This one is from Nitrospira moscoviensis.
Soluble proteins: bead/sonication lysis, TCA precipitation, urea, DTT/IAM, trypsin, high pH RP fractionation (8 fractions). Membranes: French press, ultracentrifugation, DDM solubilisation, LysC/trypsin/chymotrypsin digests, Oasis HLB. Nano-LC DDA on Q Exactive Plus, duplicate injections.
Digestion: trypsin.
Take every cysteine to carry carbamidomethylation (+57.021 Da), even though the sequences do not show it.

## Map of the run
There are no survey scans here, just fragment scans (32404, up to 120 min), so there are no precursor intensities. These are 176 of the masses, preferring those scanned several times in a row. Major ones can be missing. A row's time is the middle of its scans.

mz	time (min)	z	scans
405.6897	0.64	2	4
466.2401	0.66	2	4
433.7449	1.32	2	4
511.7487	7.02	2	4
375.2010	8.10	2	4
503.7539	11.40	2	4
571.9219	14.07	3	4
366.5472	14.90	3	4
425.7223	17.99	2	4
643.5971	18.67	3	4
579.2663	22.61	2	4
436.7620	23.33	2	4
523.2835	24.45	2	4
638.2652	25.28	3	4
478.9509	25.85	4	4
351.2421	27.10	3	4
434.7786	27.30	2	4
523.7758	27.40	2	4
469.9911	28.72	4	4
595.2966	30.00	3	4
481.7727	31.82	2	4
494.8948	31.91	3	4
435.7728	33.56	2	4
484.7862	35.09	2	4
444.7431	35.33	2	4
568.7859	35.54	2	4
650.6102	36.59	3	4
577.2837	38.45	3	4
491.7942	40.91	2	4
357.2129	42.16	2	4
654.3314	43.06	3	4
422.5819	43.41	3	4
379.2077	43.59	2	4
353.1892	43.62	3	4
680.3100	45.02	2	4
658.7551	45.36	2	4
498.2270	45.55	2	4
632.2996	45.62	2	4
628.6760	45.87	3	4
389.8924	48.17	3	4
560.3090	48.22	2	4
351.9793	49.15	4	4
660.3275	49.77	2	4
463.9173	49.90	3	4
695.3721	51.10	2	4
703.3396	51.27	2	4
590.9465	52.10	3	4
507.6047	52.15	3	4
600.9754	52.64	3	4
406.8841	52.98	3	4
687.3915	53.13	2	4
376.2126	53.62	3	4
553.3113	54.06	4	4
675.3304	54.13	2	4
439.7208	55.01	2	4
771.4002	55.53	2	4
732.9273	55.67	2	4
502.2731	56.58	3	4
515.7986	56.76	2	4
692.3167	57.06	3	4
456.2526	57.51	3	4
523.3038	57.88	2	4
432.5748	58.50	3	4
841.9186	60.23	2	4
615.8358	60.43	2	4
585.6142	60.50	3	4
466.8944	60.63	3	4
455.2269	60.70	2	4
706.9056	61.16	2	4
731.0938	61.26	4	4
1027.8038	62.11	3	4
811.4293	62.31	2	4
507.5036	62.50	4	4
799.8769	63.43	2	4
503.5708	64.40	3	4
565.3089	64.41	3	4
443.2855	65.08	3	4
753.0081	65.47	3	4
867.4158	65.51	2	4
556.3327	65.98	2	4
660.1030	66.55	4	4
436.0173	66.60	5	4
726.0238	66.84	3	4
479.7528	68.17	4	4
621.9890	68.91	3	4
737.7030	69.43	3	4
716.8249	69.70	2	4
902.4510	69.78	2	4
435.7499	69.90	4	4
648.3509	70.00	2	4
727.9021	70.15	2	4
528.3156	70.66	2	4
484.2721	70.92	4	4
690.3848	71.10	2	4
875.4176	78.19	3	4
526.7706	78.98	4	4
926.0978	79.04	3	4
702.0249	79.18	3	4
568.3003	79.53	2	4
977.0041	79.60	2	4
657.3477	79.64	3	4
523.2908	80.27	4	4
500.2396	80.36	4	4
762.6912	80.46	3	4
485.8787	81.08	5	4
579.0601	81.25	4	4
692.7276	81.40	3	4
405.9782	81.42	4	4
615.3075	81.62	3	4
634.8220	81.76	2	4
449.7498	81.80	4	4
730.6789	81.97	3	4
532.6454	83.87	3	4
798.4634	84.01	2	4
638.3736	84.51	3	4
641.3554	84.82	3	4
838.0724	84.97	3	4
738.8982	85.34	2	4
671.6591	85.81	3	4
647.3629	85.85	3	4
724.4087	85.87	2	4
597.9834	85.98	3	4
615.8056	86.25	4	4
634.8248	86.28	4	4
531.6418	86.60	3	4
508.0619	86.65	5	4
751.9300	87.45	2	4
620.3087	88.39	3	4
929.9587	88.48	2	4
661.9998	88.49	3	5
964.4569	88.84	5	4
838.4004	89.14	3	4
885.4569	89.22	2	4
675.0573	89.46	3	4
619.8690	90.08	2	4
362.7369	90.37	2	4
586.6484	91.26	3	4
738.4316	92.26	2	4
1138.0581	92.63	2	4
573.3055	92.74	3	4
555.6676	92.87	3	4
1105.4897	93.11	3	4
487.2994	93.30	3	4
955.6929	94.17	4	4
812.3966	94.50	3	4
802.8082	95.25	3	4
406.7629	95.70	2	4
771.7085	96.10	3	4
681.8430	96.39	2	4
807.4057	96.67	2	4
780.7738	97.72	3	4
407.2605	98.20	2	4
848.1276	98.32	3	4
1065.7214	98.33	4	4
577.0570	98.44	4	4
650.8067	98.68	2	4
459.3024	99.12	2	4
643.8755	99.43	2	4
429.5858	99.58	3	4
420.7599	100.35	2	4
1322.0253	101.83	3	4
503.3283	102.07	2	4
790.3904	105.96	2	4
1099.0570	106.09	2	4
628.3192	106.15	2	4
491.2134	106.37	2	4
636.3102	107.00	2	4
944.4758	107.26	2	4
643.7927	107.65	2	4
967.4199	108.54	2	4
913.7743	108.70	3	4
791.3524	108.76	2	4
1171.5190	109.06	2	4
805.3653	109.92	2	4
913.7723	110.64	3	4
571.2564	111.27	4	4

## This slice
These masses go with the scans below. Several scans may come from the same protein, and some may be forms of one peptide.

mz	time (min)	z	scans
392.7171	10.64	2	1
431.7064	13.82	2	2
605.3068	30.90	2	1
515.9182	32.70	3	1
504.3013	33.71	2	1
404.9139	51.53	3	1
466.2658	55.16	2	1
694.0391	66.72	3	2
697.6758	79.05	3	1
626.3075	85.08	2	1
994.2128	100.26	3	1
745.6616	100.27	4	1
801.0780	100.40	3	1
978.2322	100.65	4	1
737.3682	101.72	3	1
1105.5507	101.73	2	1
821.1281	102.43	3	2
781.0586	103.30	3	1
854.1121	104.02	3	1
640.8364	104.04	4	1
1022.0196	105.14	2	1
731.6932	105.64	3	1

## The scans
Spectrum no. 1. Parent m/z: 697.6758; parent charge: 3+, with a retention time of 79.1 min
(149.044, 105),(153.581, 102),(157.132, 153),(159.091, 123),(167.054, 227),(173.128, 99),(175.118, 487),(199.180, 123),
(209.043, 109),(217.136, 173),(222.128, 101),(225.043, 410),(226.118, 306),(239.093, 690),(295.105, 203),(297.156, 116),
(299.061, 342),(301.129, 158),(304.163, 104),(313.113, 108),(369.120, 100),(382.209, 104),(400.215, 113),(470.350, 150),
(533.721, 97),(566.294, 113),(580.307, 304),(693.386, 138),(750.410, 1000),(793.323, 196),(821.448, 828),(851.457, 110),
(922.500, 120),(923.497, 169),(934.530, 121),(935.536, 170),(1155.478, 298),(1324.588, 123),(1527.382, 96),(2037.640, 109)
Likeliest peptide: YHTGGGYGFSGALAGLYLER selected as M+2 [90%]
Source protein: Glycosyl transferase, family 2 (NITMOv2_3872, A0A0K2GHC9)
Explained peaks: 175.12 = y1, 301.13 = b2, 304.16 = y2, 400.22 = y3-NH3, 533.72 = b11-H2O++, 580.31 = y4, 693.39 = y5, 750.41 = y6, 793.32 = b8, 821.45 = y7, 934.53 = y8, 935.54 = y8 isotope, 1155.48 = b12

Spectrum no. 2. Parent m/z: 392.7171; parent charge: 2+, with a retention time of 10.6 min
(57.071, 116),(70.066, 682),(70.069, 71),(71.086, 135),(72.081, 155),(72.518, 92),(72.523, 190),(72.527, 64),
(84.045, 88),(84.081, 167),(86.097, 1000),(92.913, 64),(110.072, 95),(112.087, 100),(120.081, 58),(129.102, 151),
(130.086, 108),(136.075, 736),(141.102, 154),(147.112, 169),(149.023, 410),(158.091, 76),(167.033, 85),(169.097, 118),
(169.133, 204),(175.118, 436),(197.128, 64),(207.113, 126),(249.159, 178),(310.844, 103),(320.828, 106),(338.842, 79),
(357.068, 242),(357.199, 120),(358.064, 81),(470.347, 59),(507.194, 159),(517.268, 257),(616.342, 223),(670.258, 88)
Likeliest peptide: APVNVER [98%]
Source protein: Glycosyl transferase, family 2 (NITMOv2_3872, A0A0K2GHC9)
Explained peaks: 70.07 = imm P, 72.08 = imm V, 84.05 = imm E-H2O, 112.09 = imm R-NH3, 141.10 = a2, 158.09 = y1-NH3, 169.10 = b2, 175.12 = y1, 357.20 = y6++, 517.27 = y4, 616.34 = y5

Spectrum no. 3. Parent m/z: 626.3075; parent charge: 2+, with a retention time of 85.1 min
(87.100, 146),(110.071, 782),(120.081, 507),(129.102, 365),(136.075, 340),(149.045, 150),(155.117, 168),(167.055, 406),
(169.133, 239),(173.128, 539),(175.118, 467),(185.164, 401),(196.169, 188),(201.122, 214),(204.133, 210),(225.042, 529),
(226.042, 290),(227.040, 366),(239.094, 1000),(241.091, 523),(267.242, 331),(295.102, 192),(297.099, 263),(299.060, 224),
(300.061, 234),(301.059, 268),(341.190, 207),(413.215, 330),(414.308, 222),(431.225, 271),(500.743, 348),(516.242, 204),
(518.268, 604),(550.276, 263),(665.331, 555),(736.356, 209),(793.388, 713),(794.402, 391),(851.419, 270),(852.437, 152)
Likeliest peptide: (pyro)-QFSIGAFGTAGGR [90%]
Source protein: Methylamine utilization protein MauG (ccA1, A0A0K2G8U7)
Explained peaks: 120.08 = imm F, 175.12 = y1, 516.24 = b5, 518.27 = y6, 665.33 = y7, 793.39 = y9

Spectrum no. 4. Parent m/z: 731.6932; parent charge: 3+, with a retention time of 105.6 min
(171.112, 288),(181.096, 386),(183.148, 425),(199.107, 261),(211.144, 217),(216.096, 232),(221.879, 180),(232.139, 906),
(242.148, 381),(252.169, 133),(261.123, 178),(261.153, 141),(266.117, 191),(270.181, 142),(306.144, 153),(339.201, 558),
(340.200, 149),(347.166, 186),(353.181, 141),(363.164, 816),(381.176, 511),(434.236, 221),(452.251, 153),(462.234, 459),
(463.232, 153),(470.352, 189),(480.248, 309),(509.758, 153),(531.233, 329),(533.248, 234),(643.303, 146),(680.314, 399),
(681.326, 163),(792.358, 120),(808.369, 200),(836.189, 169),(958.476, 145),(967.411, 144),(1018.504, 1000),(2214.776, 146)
Likeliest peptide: (pyro)-QAPTVYNTGFLPLQFWDGR [99%]
Source protein: Methylamine utilization protein MauG (ccA1, A0A0K2G8U7)
Explained peaks: 171.11 = int PT-CO, 181.10 = int PT-H2O, 183.15 = int LP-CO, 199.11 = int PT, 211.14 = int LP, 216.10 = int NT, 232.14 = y2, 242.15 = int LQ, 306.14 = int TGF, 339.20 = int PLQ, 347.17 = y3, 353.18 = a4, 363.16 = b4-H2O, 381.18 = b4, 452.25 = a5, 462.23 = b5-H2O, 480.25 = b5, 509.76 = y8++, 533.25 = y4, 643.30 = b6, 680.31 = y5, 808.37 = y6, 1018.50 = y8

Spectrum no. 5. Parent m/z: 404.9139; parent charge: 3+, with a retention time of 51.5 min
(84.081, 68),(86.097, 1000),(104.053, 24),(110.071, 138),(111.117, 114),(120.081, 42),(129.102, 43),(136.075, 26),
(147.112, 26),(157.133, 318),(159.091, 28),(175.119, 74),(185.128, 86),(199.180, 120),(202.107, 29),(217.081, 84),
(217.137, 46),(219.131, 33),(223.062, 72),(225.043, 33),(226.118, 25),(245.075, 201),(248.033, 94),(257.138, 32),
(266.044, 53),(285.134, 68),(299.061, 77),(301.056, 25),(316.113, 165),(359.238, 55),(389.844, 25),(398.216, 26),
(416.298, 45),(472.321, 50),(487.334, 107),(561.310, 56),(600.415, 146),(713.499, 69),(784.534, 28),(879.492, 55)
Likeliest peptide: ALDEALLAIRK [99%]
Source protein: Putative Cytochrome P450 (NITMOv2_0520, A0A0K2G7L5)
Explained peaks: 84.08 = imm K-NH3, 86.10 = imm L/I, 129.10 = y1-H2O, 147.11 = y1, 157.13 = a2, 185.13 = b2, 217.08 = int DE-CO, 245.08 = int DE, 316.11 = int DEA, 416.30 = y3, 487.33 = y4, 600.42 = y5, 713.50 = y6, 784.53 = y7

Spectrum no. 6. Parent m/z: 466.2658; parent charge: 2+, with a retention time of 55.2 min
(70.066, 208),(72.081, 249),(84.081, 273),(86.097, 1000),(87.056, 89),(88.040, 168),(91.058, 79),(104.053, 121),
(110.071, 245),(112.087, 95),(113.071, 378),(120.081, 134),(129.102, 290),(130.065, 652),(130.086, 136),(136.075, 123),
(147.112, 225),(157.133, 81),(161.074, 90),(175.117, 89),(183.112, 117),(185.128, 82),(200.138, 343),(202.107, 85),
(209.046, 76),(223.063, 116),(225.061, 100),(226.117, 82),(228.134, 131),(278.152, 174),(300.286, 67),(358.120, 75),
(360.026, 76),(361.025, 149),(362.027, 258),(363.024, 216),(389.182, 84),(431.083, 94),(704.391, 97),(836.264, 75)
Likeliest peptide: NLALLEMK [90%]
Source protein: Putative Cytochrome P450 (NITMOv2_0520, A0A0K2G7L5)
Explained peaks: 84.08 = imm K-NH3, 86.10 = imm L/I, 87.06 = a1, 104.05 = imm M, 129.10 = y1-H2O, 130.09 = y1-NH3, 147.11 = y1, 200.14 = a2, 228.13 = b2, 278.15 = y2, 389.18 = y3-H2O, 704.39 = y6

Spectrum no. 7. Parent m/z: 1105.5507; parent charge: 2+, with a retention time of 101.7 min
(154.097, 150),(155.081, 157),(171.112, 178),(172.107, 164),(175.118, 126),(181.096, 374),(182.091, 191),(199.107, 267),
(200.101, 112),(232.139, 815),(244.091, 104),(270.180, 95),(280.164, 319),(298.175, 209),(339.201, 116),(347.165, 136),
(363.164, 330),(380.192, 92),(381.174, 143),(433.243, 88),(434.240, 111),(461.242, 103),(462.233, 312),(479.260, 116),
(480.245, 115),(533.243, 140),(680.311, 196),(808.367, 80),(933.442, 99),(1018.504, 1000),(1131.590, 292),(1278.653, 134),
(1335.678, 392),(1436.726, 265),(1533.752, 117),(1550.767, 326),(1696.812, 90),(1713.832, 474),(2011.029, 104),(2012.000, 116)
Relative to scan 4, the neutral mass is about 17.03 Da heavier. Shared peaks include that scan's y2, y3, y4, y5, y6 and y8.
Likeliest peptide: QAPTVYNTGFLPLQFWDGR [99%]
Source protein: Methylamine utilization protein MauG (ccA1, A0A0K2G8U7)
Explained peaks: 171.11 = int PT-CO, 172.11 = a2, 175.12 = y1, 181.10 = int PT-H2O, 182.09 = b2-H2O, 199.11 = int PT, 200.10 = b2, 232.14 = y2, 280.16 = int PTV-H2O, 298.18 = int PTV, 339.20 = int PLQ, 347.17 = y3, 380.19 = b4-H2O, 381.17 = b4-NH3, 479.26 = b5-H2O, 480.25 = b5-NH3, 533.24 = y4, 680.31 = y5, 808.37 = y6, 1018.50 = y8, 1131.59 = y9, 1278.65 = y10, 1335.68 = y11, 1436.73 = y12, 1533.75 = y13-NH3, 1550.77 = y13, 1696.81 = y14-NH3, 1713.83 = y14

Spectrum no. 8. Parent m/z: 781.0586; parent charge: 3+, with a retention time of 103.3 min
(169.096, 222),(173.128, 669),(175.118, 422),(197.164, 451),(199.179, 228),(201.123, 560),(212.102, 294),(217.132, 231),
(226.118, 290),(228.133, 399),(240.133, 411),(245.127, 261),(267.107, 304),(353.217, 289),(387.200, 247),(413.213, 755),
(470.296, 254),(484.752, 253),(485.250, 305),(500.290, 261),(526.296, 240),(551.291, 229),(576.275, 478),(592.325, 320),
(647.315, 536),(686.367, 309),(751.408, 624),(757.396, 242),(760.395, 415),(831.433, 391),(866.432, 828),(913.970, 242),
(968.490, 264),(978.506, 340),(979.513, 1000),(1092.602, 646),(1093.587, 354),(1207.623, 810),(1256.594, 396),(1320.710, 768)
Likeliest peptide: FPAALWAQTVYDFALAYHEK [99%]
Source protein: Glycosyl transferase, family 2 (NITMOv2_3872, A0A0K2GHC9)
Explained peaks: 217.13 = a2, 240.13 = int PAA, 245.13 = b2, 353.22 = int PAAL, 387.20 = b4, 413.21 = y3, 485.25 = int LAYH, 500.29 = b5, 576.28 = y4, 647.32 = y5, 686.37 = b6, 757.40 = b7, 760.40 = y6, 831.43 = y7, 968.49 = b9-H2O, 978.51 = y8, 1256.59 = y10

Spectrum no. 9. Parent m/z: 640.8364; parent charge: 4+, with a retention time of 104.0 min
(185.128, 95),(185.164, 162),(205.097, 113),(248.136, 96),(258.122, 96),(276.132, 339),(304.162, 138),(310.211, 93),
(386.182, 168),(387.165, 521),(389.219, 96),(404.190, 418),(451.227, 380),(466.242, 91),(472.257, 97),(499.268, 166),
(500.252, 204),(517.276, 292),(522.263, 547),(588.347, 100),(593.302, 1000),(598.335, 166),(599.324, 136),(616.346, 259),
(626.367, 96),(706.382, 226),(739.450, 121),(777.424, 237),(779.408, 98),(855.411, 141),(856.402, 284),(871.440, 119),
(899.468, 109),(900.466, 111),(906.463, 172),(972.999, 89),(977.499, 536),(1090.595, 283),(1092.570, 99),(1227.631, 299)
Likeliest peptide: QFQLVFGGGASLQHIAEAIAAFER [99%]
Source protein: Methylamine utilization protein MauG (ccA1, A0A0K2G8U7)
Explained peaks: 185.13 = int IA, 205.10 = int FG, 248.14 = a2, 258.12 = b2-H2O, 276.13 = b2, 304.16 = y2, 386.18 = b3-H2O, 387.17 = b3-NH3, 389.22 = y7++, 404.19 = b3, 451.23 = y3, 466.24 = int SLQH, 499.27 = b4-H2O, 500.25 = b4-NH3, 517.28 = b4, 522.26 = y4, 588.35 = a5, 593.30 = y5, 598.34 = b5-H2O, 599.32 = b5-NH3, 616.35 = b5, 706.38 = y6, 777.42 = y7, 899.47 = y18++, 906.46 = y8, 973.00 = y19++, 977.50 = y9, 1090.60 = y10, 1227.63 = y11

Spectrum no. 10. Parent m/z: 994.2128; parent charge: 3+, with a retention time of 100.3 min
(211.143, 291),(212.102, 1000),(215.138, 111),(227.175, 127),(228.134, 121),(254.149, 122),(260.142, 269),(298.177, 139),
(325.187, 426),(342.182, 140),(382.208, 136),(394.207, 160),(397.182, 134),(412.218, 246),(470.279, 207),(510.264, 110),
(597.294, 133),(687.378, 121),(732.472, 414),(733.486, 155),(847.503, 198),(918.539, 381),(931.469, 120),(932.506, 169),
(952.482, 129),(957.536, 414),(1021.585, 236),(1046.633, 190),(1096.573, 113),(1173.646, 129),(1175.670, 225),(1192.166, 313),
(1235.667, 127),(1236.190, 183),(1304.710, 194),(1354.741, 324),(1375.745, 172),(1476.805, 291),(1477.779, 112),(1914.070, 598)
Likeliest peptide: ANPNLSPLMKPLNLTAEEKADLIAFLR selected as M+1 [99%]
Source protein: Methylamine utilization protein MauG (ccA1, A0A0K2G8U7)
Explained peaks: 211.14 = int PL, 212.10 = int NP, 215.14 = int LT, 227.18 = int LI, 228.13 = int NL, 260.14 = int MK, 298.18 = int LSP, 325.19 = int PNL, 342.18 = int PLM, 397.18 = b4, 412.22 = int PNLS, 470.28 = int PLMK, 510.26 = b5, 597.29 = b6, 732.47 = y6, 847.50 = y7, 918.54 = y8, 957.54 = y17++, 1021.59 = y18++, 1046.63 = y9, 1175.67 = y10, 1192.17 = y21++, 1235.67 = y22++, 1304.71 = y11, 1375.75 = y12, 1476.81 = y13, 1914.07 = y17

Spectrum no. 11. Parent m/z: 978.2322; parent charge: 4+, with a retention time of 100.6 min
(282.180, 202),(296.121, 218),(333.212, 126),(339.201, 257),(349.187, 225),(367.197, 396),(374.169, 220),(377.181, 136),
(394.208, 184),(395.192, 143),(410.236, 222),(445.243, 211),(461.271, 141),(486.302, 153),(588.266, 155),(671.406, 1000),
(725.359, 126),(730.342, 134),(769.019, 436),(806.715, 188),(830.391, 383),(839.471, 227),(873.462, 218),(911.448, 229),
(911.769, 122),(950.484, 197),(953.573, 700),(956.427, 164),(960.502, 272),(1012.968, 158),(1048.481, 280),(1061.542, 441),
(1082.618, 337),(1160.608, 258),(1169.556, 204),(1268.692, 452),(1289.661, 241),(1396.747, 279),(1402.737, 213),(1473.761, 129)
Likeliest peptide: not identified

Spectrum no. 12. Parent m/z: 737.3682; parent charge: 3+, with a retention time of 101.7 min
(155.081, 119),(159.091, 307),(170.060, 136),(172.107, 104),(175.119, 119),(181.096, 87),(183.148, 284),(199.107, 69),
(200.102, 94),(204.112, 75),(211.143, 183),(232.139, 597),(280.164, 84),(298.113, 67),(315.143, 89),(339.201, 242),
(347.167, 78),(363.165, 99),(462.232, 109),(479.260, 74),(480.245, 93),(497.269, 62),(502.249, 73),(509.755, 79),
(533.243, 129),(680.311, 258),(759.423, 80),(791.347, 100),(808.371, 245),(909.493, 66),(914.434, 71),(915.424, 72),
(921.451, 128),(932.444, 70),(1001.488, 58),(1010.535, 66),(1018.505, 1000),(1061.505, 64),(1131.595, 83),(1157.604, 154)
Same neutral mass as scan 7, at another charge and at about the same time. Recurring here: scan 7's y1, y2, y3, y4, y5, y6, y8 and y9.
Likeliest peptide: QAPTVYNTGFLPLQFWDGR [99%]
Source protein: Methylamine utilization protein MauG (ccA1, A0A0K2G8U7)
Explained peaks: 159.09 = imm W, 172.11 = a2, 175.12 = y1, 181.10 = int PT-H2O, 183.15 = int LP-CO, 199.11 = int PT, 200.10 = b2, 211.14 = int LP, 232.14 = y2, 339.20 = int PLQ, 347.17 = y3, 479.26 = b5-H2O, 480.25 = b5-NH3, 497.27 = b5, 509.76 = y8++, 533.24 = y4, 680.31 = y5, 791.35 = y6-NH3, 808.37 = y6, 914.43 = b9-H2O, 915.42 = b9-NH3, 921.45 = y7, 932.44 = b9, 1001.49 = y8-NH3, 1018.51 = y8, 1061.51 = b10-H2O, 1131.60 = y9

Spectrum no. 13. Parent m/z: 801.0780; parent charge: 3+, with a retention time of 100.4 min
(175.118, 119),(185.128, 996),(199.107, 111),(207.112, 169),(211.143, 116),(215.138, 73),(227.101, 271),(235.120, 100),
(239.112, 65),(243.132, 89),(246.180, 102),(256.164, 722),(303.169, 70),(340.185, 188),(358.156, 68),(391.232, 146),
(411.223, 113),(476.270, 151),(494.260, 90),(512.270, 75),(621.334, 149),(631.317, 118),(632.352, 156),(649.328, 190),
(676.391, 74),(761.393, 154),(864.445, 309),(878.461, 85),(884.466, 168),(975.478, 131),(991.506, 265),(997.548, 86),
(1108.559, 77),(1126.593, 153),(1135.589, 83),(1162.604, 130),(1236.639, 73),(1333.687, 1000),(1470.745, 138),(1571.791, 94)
Likeliest peptide: LAAYPELATHPTNFLEAMLAAR selected as M+1 [99%]
Source protein: Putative Cytochrome P450 (NITMOv2_0520, A0A0K2G7L5)
Explained peaks: 175.12 = y1, 185.13 = b2, 199.11 = int PT, 215.14 = int EL-CO, 227.10 = int PE, 235.12 = int HP, 239.11 = int TH, 243.13 = int EL, 256.16 = b3, 340.19 = int PEL, 411.22 = int PELA, 512.27 = int PELAT, 632.35 = y6, 649.33 = int PELATH, 761.39 = y7, 878.46 = y16++, 991.51 = y18++, 1108.56 = y20++, 1135.59 = y10, 1236.64 = y11, 1333.69 = y12, 1470.75 = y13, 1571.79 = y14

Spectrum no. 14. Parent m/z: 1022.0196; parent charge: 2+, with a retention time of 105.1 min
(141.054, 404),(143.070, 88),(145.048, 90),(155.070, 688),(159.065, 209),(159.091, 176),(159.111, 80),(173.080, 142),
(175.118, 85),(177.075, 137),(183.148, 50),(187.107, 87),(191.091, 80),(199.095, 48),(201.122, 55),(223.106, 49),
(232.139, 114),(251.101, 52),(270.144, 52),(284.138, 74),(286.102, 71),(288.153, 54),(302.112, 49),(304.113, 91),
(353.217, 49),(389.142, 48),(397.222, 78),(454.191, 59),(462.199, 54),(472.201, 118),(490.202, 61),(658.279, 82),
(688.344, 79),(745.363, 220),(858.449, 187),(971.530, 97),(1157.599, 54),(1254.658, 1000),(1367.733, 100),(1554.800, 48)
Likeliest peptide: SVTSDWLPWLLGPVMEGR [99%]
Source protein: Glycosyl transferase, family 2 (NITMOv2_3872, A0A0K2GHC9)
Explained peaks: 159.09 = imm W, 159.11 = a2, 175.12 = y1, 187.11 = b2, 201.12 = int VT, 232.14 = y2, 270.14 = b3-H2O, 284.14 = int PW, 286.10 = int TSD-H2O, 288.15 = b3, 302.11 = int DW, 304.11 = int TSD, 389.14 = int SDW, 397.22 = int WLP, 472.20 = b5-H2O, 658.28 = b6-H2O, 688.34 = y6, 745.36 = y7, 858.45 = y8, 971.53 = y9, 1157.60 = y10, 1254.66 = y11, 1367.73 = y12

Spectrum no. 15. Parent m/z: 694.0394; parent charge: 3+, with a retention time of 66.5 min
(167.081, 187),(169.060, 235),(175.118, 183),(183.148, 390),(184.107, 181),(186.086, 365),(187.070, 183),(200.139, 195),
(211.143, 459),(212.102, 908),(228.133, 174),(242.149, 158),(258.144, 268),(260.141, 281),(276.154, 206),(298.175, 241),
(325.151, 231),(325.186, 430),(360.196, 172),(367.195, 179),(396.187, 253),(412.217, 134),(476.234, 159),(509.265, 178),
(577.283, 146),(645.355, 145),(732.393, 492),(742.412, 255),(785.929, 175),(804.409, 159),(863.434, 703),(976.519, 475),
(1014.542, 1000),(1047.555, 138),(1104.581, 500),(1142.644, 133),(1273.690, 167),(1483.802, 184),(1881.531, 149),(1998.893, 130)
Likeliest peptide: ANPNLSPLMKPLNLTAEEK [99%]
Source protein: Methylamine utilization protein MauG (ccA1, A0A0K2G8U7)
Explained peaks: 169.06 = b2-NH3, 186.09 = b2, 258.14 = y2-H2O, 276.15 = y2, 298.18 = int LSP, 325.19 = int PNL, 412.22 = int PNLS, 476.23 = y4, 577.28 = y5, 742.41 = y13++, 785.93 = y14++, 804.41 = y7, 1014.54 = y9, 1142.64 = y10, 1273.69 = y11, 1483.80 = y13

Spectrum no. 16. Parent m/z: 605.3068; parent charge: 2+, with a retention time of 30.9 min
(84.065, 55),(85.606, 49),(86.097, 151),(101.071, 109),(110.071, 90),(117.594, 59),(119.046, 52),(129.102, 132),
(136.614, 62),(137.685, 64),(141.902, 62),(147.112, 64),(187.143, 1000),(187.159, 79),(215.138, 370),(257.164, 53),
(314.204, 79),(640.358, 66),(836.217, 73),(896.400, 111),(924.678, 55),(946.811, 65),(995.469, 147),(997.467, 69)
Likeliest peptide: TIVSQNSAFDK [90%]
Source protein: Methylamine utilization protein MauG (ccA1, A0A0K2G8U7)
Explained peaks: 86.10 = imm L/I, 101.07 = imm Q, 129.10 = y1-H2O, 147.11 = y1, 187.14 = a2, 215.14 = b2, 314.20 = b3, 896.40 = y8, 995.47 = y9

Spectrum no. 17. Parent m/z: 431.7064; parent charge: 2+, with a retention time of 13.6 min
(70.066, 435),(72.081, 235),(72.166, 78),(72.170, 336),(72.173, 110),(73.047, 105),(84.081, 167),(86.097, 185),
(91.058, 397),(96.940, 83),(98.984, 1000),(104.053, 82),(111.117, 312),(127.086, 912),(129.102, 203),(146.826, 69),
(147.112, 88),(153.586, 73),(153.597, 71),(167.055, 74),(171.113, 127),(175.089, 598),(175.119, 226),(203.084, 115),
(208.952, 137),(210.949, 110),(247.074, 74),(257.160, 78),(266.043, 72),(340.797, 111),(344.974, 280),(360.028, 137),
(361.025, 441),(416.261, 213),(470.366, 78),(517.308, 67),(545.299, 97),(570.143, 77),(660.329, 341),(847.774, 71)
Likeliest peptide: AMDEAAVR [99%]
Source protein: Methylamine utilization protein MauG (ccA1, A0A0K2G8U7)
Explained peaks: 72.08 = imm V, 104.05 = imm M, 175.09 = a2, 175.12 = y1, 203.08 = b2, 257.16 = y2-NH3, 416.26 = y4, 545.30 = y5, 660.33 = y6

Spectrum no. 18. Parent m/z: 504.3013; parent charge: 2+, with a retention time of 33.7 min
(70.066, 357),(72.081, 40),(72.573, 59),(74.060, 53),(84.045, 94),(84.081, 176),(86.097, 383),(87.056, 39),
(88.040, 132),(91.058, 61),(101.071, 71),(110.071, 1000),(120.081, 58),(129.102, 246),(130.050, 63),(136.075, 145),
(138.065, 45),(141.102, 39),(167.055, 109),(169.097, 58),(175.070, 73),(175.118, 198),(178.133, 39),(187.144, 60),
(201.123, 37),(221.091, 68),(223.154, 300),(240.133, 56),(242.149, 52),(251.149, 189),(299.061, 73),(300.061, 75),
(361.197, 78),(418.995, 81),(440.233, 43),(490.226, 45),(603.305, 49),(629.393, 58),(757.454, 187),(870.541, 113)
Likeliest peptide: HLQLVLER [99%]
Source protein: Putative Cytochrome P450 (NITMOv2_0520, A0A0K2G7L5)
Explained peaks: 72.08 = imm V, 84.05 = imm E-H2O, 86.10 = imm L/I, 101.07 = imm Q, 110.07 = imm H, 175.12 = y1, 223.15 = a2, 242.15 = int LQ, 251.15 = b2, 361.20 = b3-H2O, 629.39 = y5, 757.45 = y6, 870.54 = y7

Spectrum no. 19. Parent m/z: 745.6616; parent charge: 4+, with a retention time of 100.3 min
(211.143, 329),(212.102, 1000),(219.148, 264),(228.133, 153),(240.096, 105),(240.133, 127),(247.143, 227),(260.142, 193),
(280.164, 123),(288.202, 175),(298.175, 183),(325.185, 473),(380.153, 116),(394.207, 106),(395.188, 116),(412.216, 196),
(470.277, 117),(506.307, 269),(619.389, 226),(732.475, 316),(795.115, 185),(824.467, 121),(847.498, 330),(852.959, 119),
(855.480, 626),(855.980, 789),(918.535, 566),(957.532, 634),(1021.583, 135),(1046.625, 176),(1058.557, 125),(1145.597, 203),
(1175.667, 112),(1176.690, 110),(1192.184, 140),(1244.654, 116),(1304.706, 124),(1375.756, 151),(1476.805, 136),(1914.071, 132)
Relative to scan 15, the neutral mass is about 899.52 Da heavier. Moved by the same mass, divided by the ion's charge: that scan's y2 to 1175.67 (y10 here), y4 to 1375.76 (y12 here), y5 to 1476.81 (y13 here), y9 to 1914.07 (y17 here), y13++ to 1192.18 (y21++ here).
Likeliest peptide: ANPNLSPLMKPLNLTAEEKADLIAFLR [99%]
Source protein: Methylamine utilization protein MauG (ccA1, A0A0K2G8U7)
Explained peaks: 211.14 = int PL, 212.10 = int NP, 228.13 = int NL, 260.14 = int MK, 280.16 = int LSP-H2O, 288.20 = y2, 298.18 = int LSP, 325.19 = int PNL, 380.15 = b4-NH3, 412.22 = int PNLS, 470.28 = int PLMK, 506.31 = y4, 619.39 = y5, 732.48 = y6, 795.12 = y21+++, 847.50 = y7, 918.54 = y8, 957.53 = y17++, 1021.58 = y18++, 1046.63 = y9, 1058.56 = b20-NH3++, 1145.60 = b11-H2O, 1175.67 = y10, 1192.18 = y21++, 1304.71 = y11, 1375.76 = y12, 1476.81 = y13, 1914.07 = y17

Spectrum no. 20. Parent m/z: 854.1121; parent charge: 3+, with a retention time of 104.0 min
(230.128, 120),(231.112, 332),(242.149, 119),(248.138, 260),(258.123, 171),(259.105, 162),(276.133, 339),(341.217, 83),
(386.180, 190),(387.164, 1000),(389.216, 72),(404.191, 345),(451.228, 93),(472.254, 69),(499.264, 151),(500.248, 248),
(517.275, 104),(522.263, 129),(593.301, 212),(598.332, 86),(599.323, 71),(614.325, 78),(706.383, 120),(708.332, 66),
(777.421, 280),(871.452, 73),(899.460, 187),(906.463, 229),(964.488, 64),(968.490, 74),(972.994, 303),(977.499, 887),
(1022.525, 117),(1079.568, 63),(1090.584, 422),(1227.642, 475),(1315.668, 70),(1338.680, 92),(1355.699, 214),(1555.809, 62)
The same neutral mass as scan 9, in a different charge state and at about the same time. Recurring here: scan 9's y7, y7++, y8, y9, y10, y11, y18++ and y19++.
Likeliest peptide: QFQLVFGGGASLQHIAEAIAAFER [99%]
Source protein: Methylamine utilization protein MauG (ccA1, A0A0K2G8U7)
Explained peaks: 242.15 = int QL, 248.14 = a2, 258.12 = b2-H2O, 259.11 = b2-NH3, 276.13 = b2, 341.22 = int QLV, 386.18 = b3-H2O, 387.16 = b3-NH3, 389.22 = y7++, 404.19 = b3, 451.23 = y3, 499.26 = b4-H2O, 500.25 = b4-NH3, 517.28 = b4, 522.26 = y4, 593.30 = y5, 598.33 = b5-H2O, 614.33 = y11++, 706.38 = y6, 777.42 = y7, 899.46 = y18++, 906.46 = y8, 964.49 = y19-NH3++, 972.99 = y19++, 977.50 = y9, 1022.53 = y20++, 1090.58 = y10, 1227.64 = y11, 1315.67 = b13-H2O, 1338.68 = y12-NH3, 1355.70 = y12, 1555.81 = y14

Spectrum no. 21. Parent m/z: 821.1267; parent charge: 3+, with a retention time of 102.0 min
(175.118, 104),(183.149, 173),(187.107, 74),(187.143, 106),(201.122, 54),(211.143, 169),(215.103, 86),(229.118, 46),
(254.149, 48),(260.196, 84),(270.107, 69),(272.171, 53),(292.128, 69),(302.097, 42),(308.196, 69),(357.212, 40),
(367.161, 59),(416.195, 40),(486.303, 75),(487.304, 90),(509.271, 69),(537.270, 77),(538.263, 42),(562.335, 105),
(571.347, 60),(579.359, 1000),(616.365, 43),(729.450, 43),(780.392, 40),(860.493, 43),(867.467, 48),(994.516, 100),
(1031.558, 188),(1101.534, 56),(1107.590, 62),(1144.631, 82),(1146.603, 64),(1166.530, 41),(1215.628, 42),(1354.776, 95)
Likeliest peptide: TLKDLPGPDGLPLLGNMLQLDLK [90%]
Source protein: Putative Cytochrome P450 (NITMOv2_0520, A0A0K2G7L5)
Explained peaks: 187.14 = a2, 260.20 = y2, 270.11 = int GPD, 357.21 = y3-H2O, 367.16 = int PGPD, 416.20 = int LGNM, 571.35 = b5, 616.37 = y5, 729.45 = y6, 860.49 = y7, 994.52 = b10, 1031.56 = y9, 1107.59 = b11, 1144.63 = y10, 1354.78 = y12

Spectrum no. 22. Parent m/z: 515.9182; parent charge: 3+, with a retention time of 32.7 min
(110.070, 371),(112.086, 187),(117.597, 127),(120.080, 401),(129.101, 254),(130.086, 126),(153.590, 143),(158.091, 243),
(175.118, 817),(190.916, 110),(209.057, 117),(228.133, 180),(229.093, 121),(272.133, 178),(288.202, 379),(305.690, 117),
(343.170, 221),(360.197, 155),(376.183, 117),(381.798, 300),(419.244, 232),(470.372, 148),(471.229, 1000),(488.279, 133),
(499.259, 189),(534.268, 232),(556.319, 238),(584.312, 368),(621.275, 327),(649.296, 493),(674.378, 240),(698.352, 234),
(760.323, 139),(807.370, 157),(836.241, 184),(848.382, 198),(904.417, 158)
Likeliest peptide: RGEQINAQDDLMR [99%]
Source protein: Putative Cytochrome P450 (NITMOv2_0520, A0A0K2G7L5)
Explained peaks: 112.09 = imm R-NH3, 158.09 = y1-NH3, 175.12 = y1, 228.13 = int IN, 343.17 = b3, 419.24 = y3, 471.23 = b4, 534.27 = y4, 556.32 = a5, 584.31 = b5, 649.30 = y5, 698.35 = b6, 760.32 = y6-NH3, 848.38 = y7

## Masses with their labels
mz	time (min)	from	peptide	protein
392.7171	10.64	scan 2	APVNVER	Glycosyl transferase, family 2 (A0A0K2GHC9)
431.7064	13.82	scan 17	AMDEAAVR	ccA1
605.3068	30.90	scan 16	TIVSQNSAFDK	ccA1
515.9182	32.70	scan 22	RGEQINAQDDLMR	Putative Cytochrome P450 (A0A0K2G7L5)
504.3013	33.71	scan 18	HLQLVLER	Putative Cytochrome P450 (A0A0K2G7L5)
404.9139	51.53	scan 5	ALDEALLAIRK	Putative Cytochrome P450 (A0A0K2G7L5)
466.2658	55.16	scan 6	NLALLEMK	Putative Cytochrome P450 (A0A0K2G7L5)
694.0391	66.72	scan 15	ANPNLSPLMKPLNLTAEEK	ccA1
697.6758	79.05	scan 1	YHTGGGYGFSGALAGLYLER selected as M+2	Glycosyl transferase, family 2 (A0A0K2GHC9)
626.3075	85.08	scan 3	(pyro)-QFSIGAFGTAGGR	ccA1
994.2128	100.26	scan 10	ANPNLSPLMKPLNLTAEEKADLIAFLR selected as M+1	ccA1
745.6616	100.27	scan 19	ANPNLSPLMKPLNLTAEEKADLIAFLR	ccA1
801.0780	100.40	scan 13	LAAYPELATHPTNFLEAMLAAR selected as M+1	Putative Cytochrome P450 (A0A0K2G7L5)
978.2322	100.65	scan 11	not assigned	-
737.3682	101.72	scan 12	QAPTVYNTGFLPLQFWDGR	ccA1
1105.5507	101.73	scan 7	QAPTVYNTGFLPLQFWDGR	ccA1
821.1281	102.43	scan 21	TLKDLPGPDGLPLLGNMLQLDLK	Putative Cytochrome P450 (A0A0K2G7L5)
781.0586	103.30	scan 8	FPAALWAQTVYDFALAYHEK	Glycosyl transferase, family 2 (A0A0K2GHC9)
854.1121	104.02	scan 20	QFQLVFGGGASLQHIAEAIAAFER	ccA1
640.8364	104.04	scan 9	QFQLVFGGGASLQHIAEAIAAFER	ccA1
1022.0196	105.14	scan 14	SVTSDWLPWLLGPVMEGR	Glycosyl transferase, family 2 (A0A0K2GHC9)
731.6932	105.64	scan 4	(pyro)-QAPTVYNTGFLPLQFWDGR	ccA1

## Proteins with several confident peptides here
- Scans 1, 2, 8 and 14: 4 peptides of Glycosyl transferase, family 2 (NITMOv2_3872, A0A0K2GHC9). These scans cover residues 138-155, 191-210, 301-307 and 348-367 of its 426 residues.
- Scans 3, 4, 7, 9, 10, 12, 15, 16, 17, 19 and 20: 7 peptides of Methylamine utilization protein MauG (ccA1, A0A0K2G8U7). These scans cover residues 80-111, 149-183, 191-198 and 289-315 of its 331 residues.
- Scans 5, 6, 13, 18, 21 and 22: 6 peptides of Putative Cytochrome P450 (NITMOv2_0520, A0A0K2G7L5). These scans cover residues 31-61, 165-177, 234-244, 257-278 and 445-452 of its 515 residues.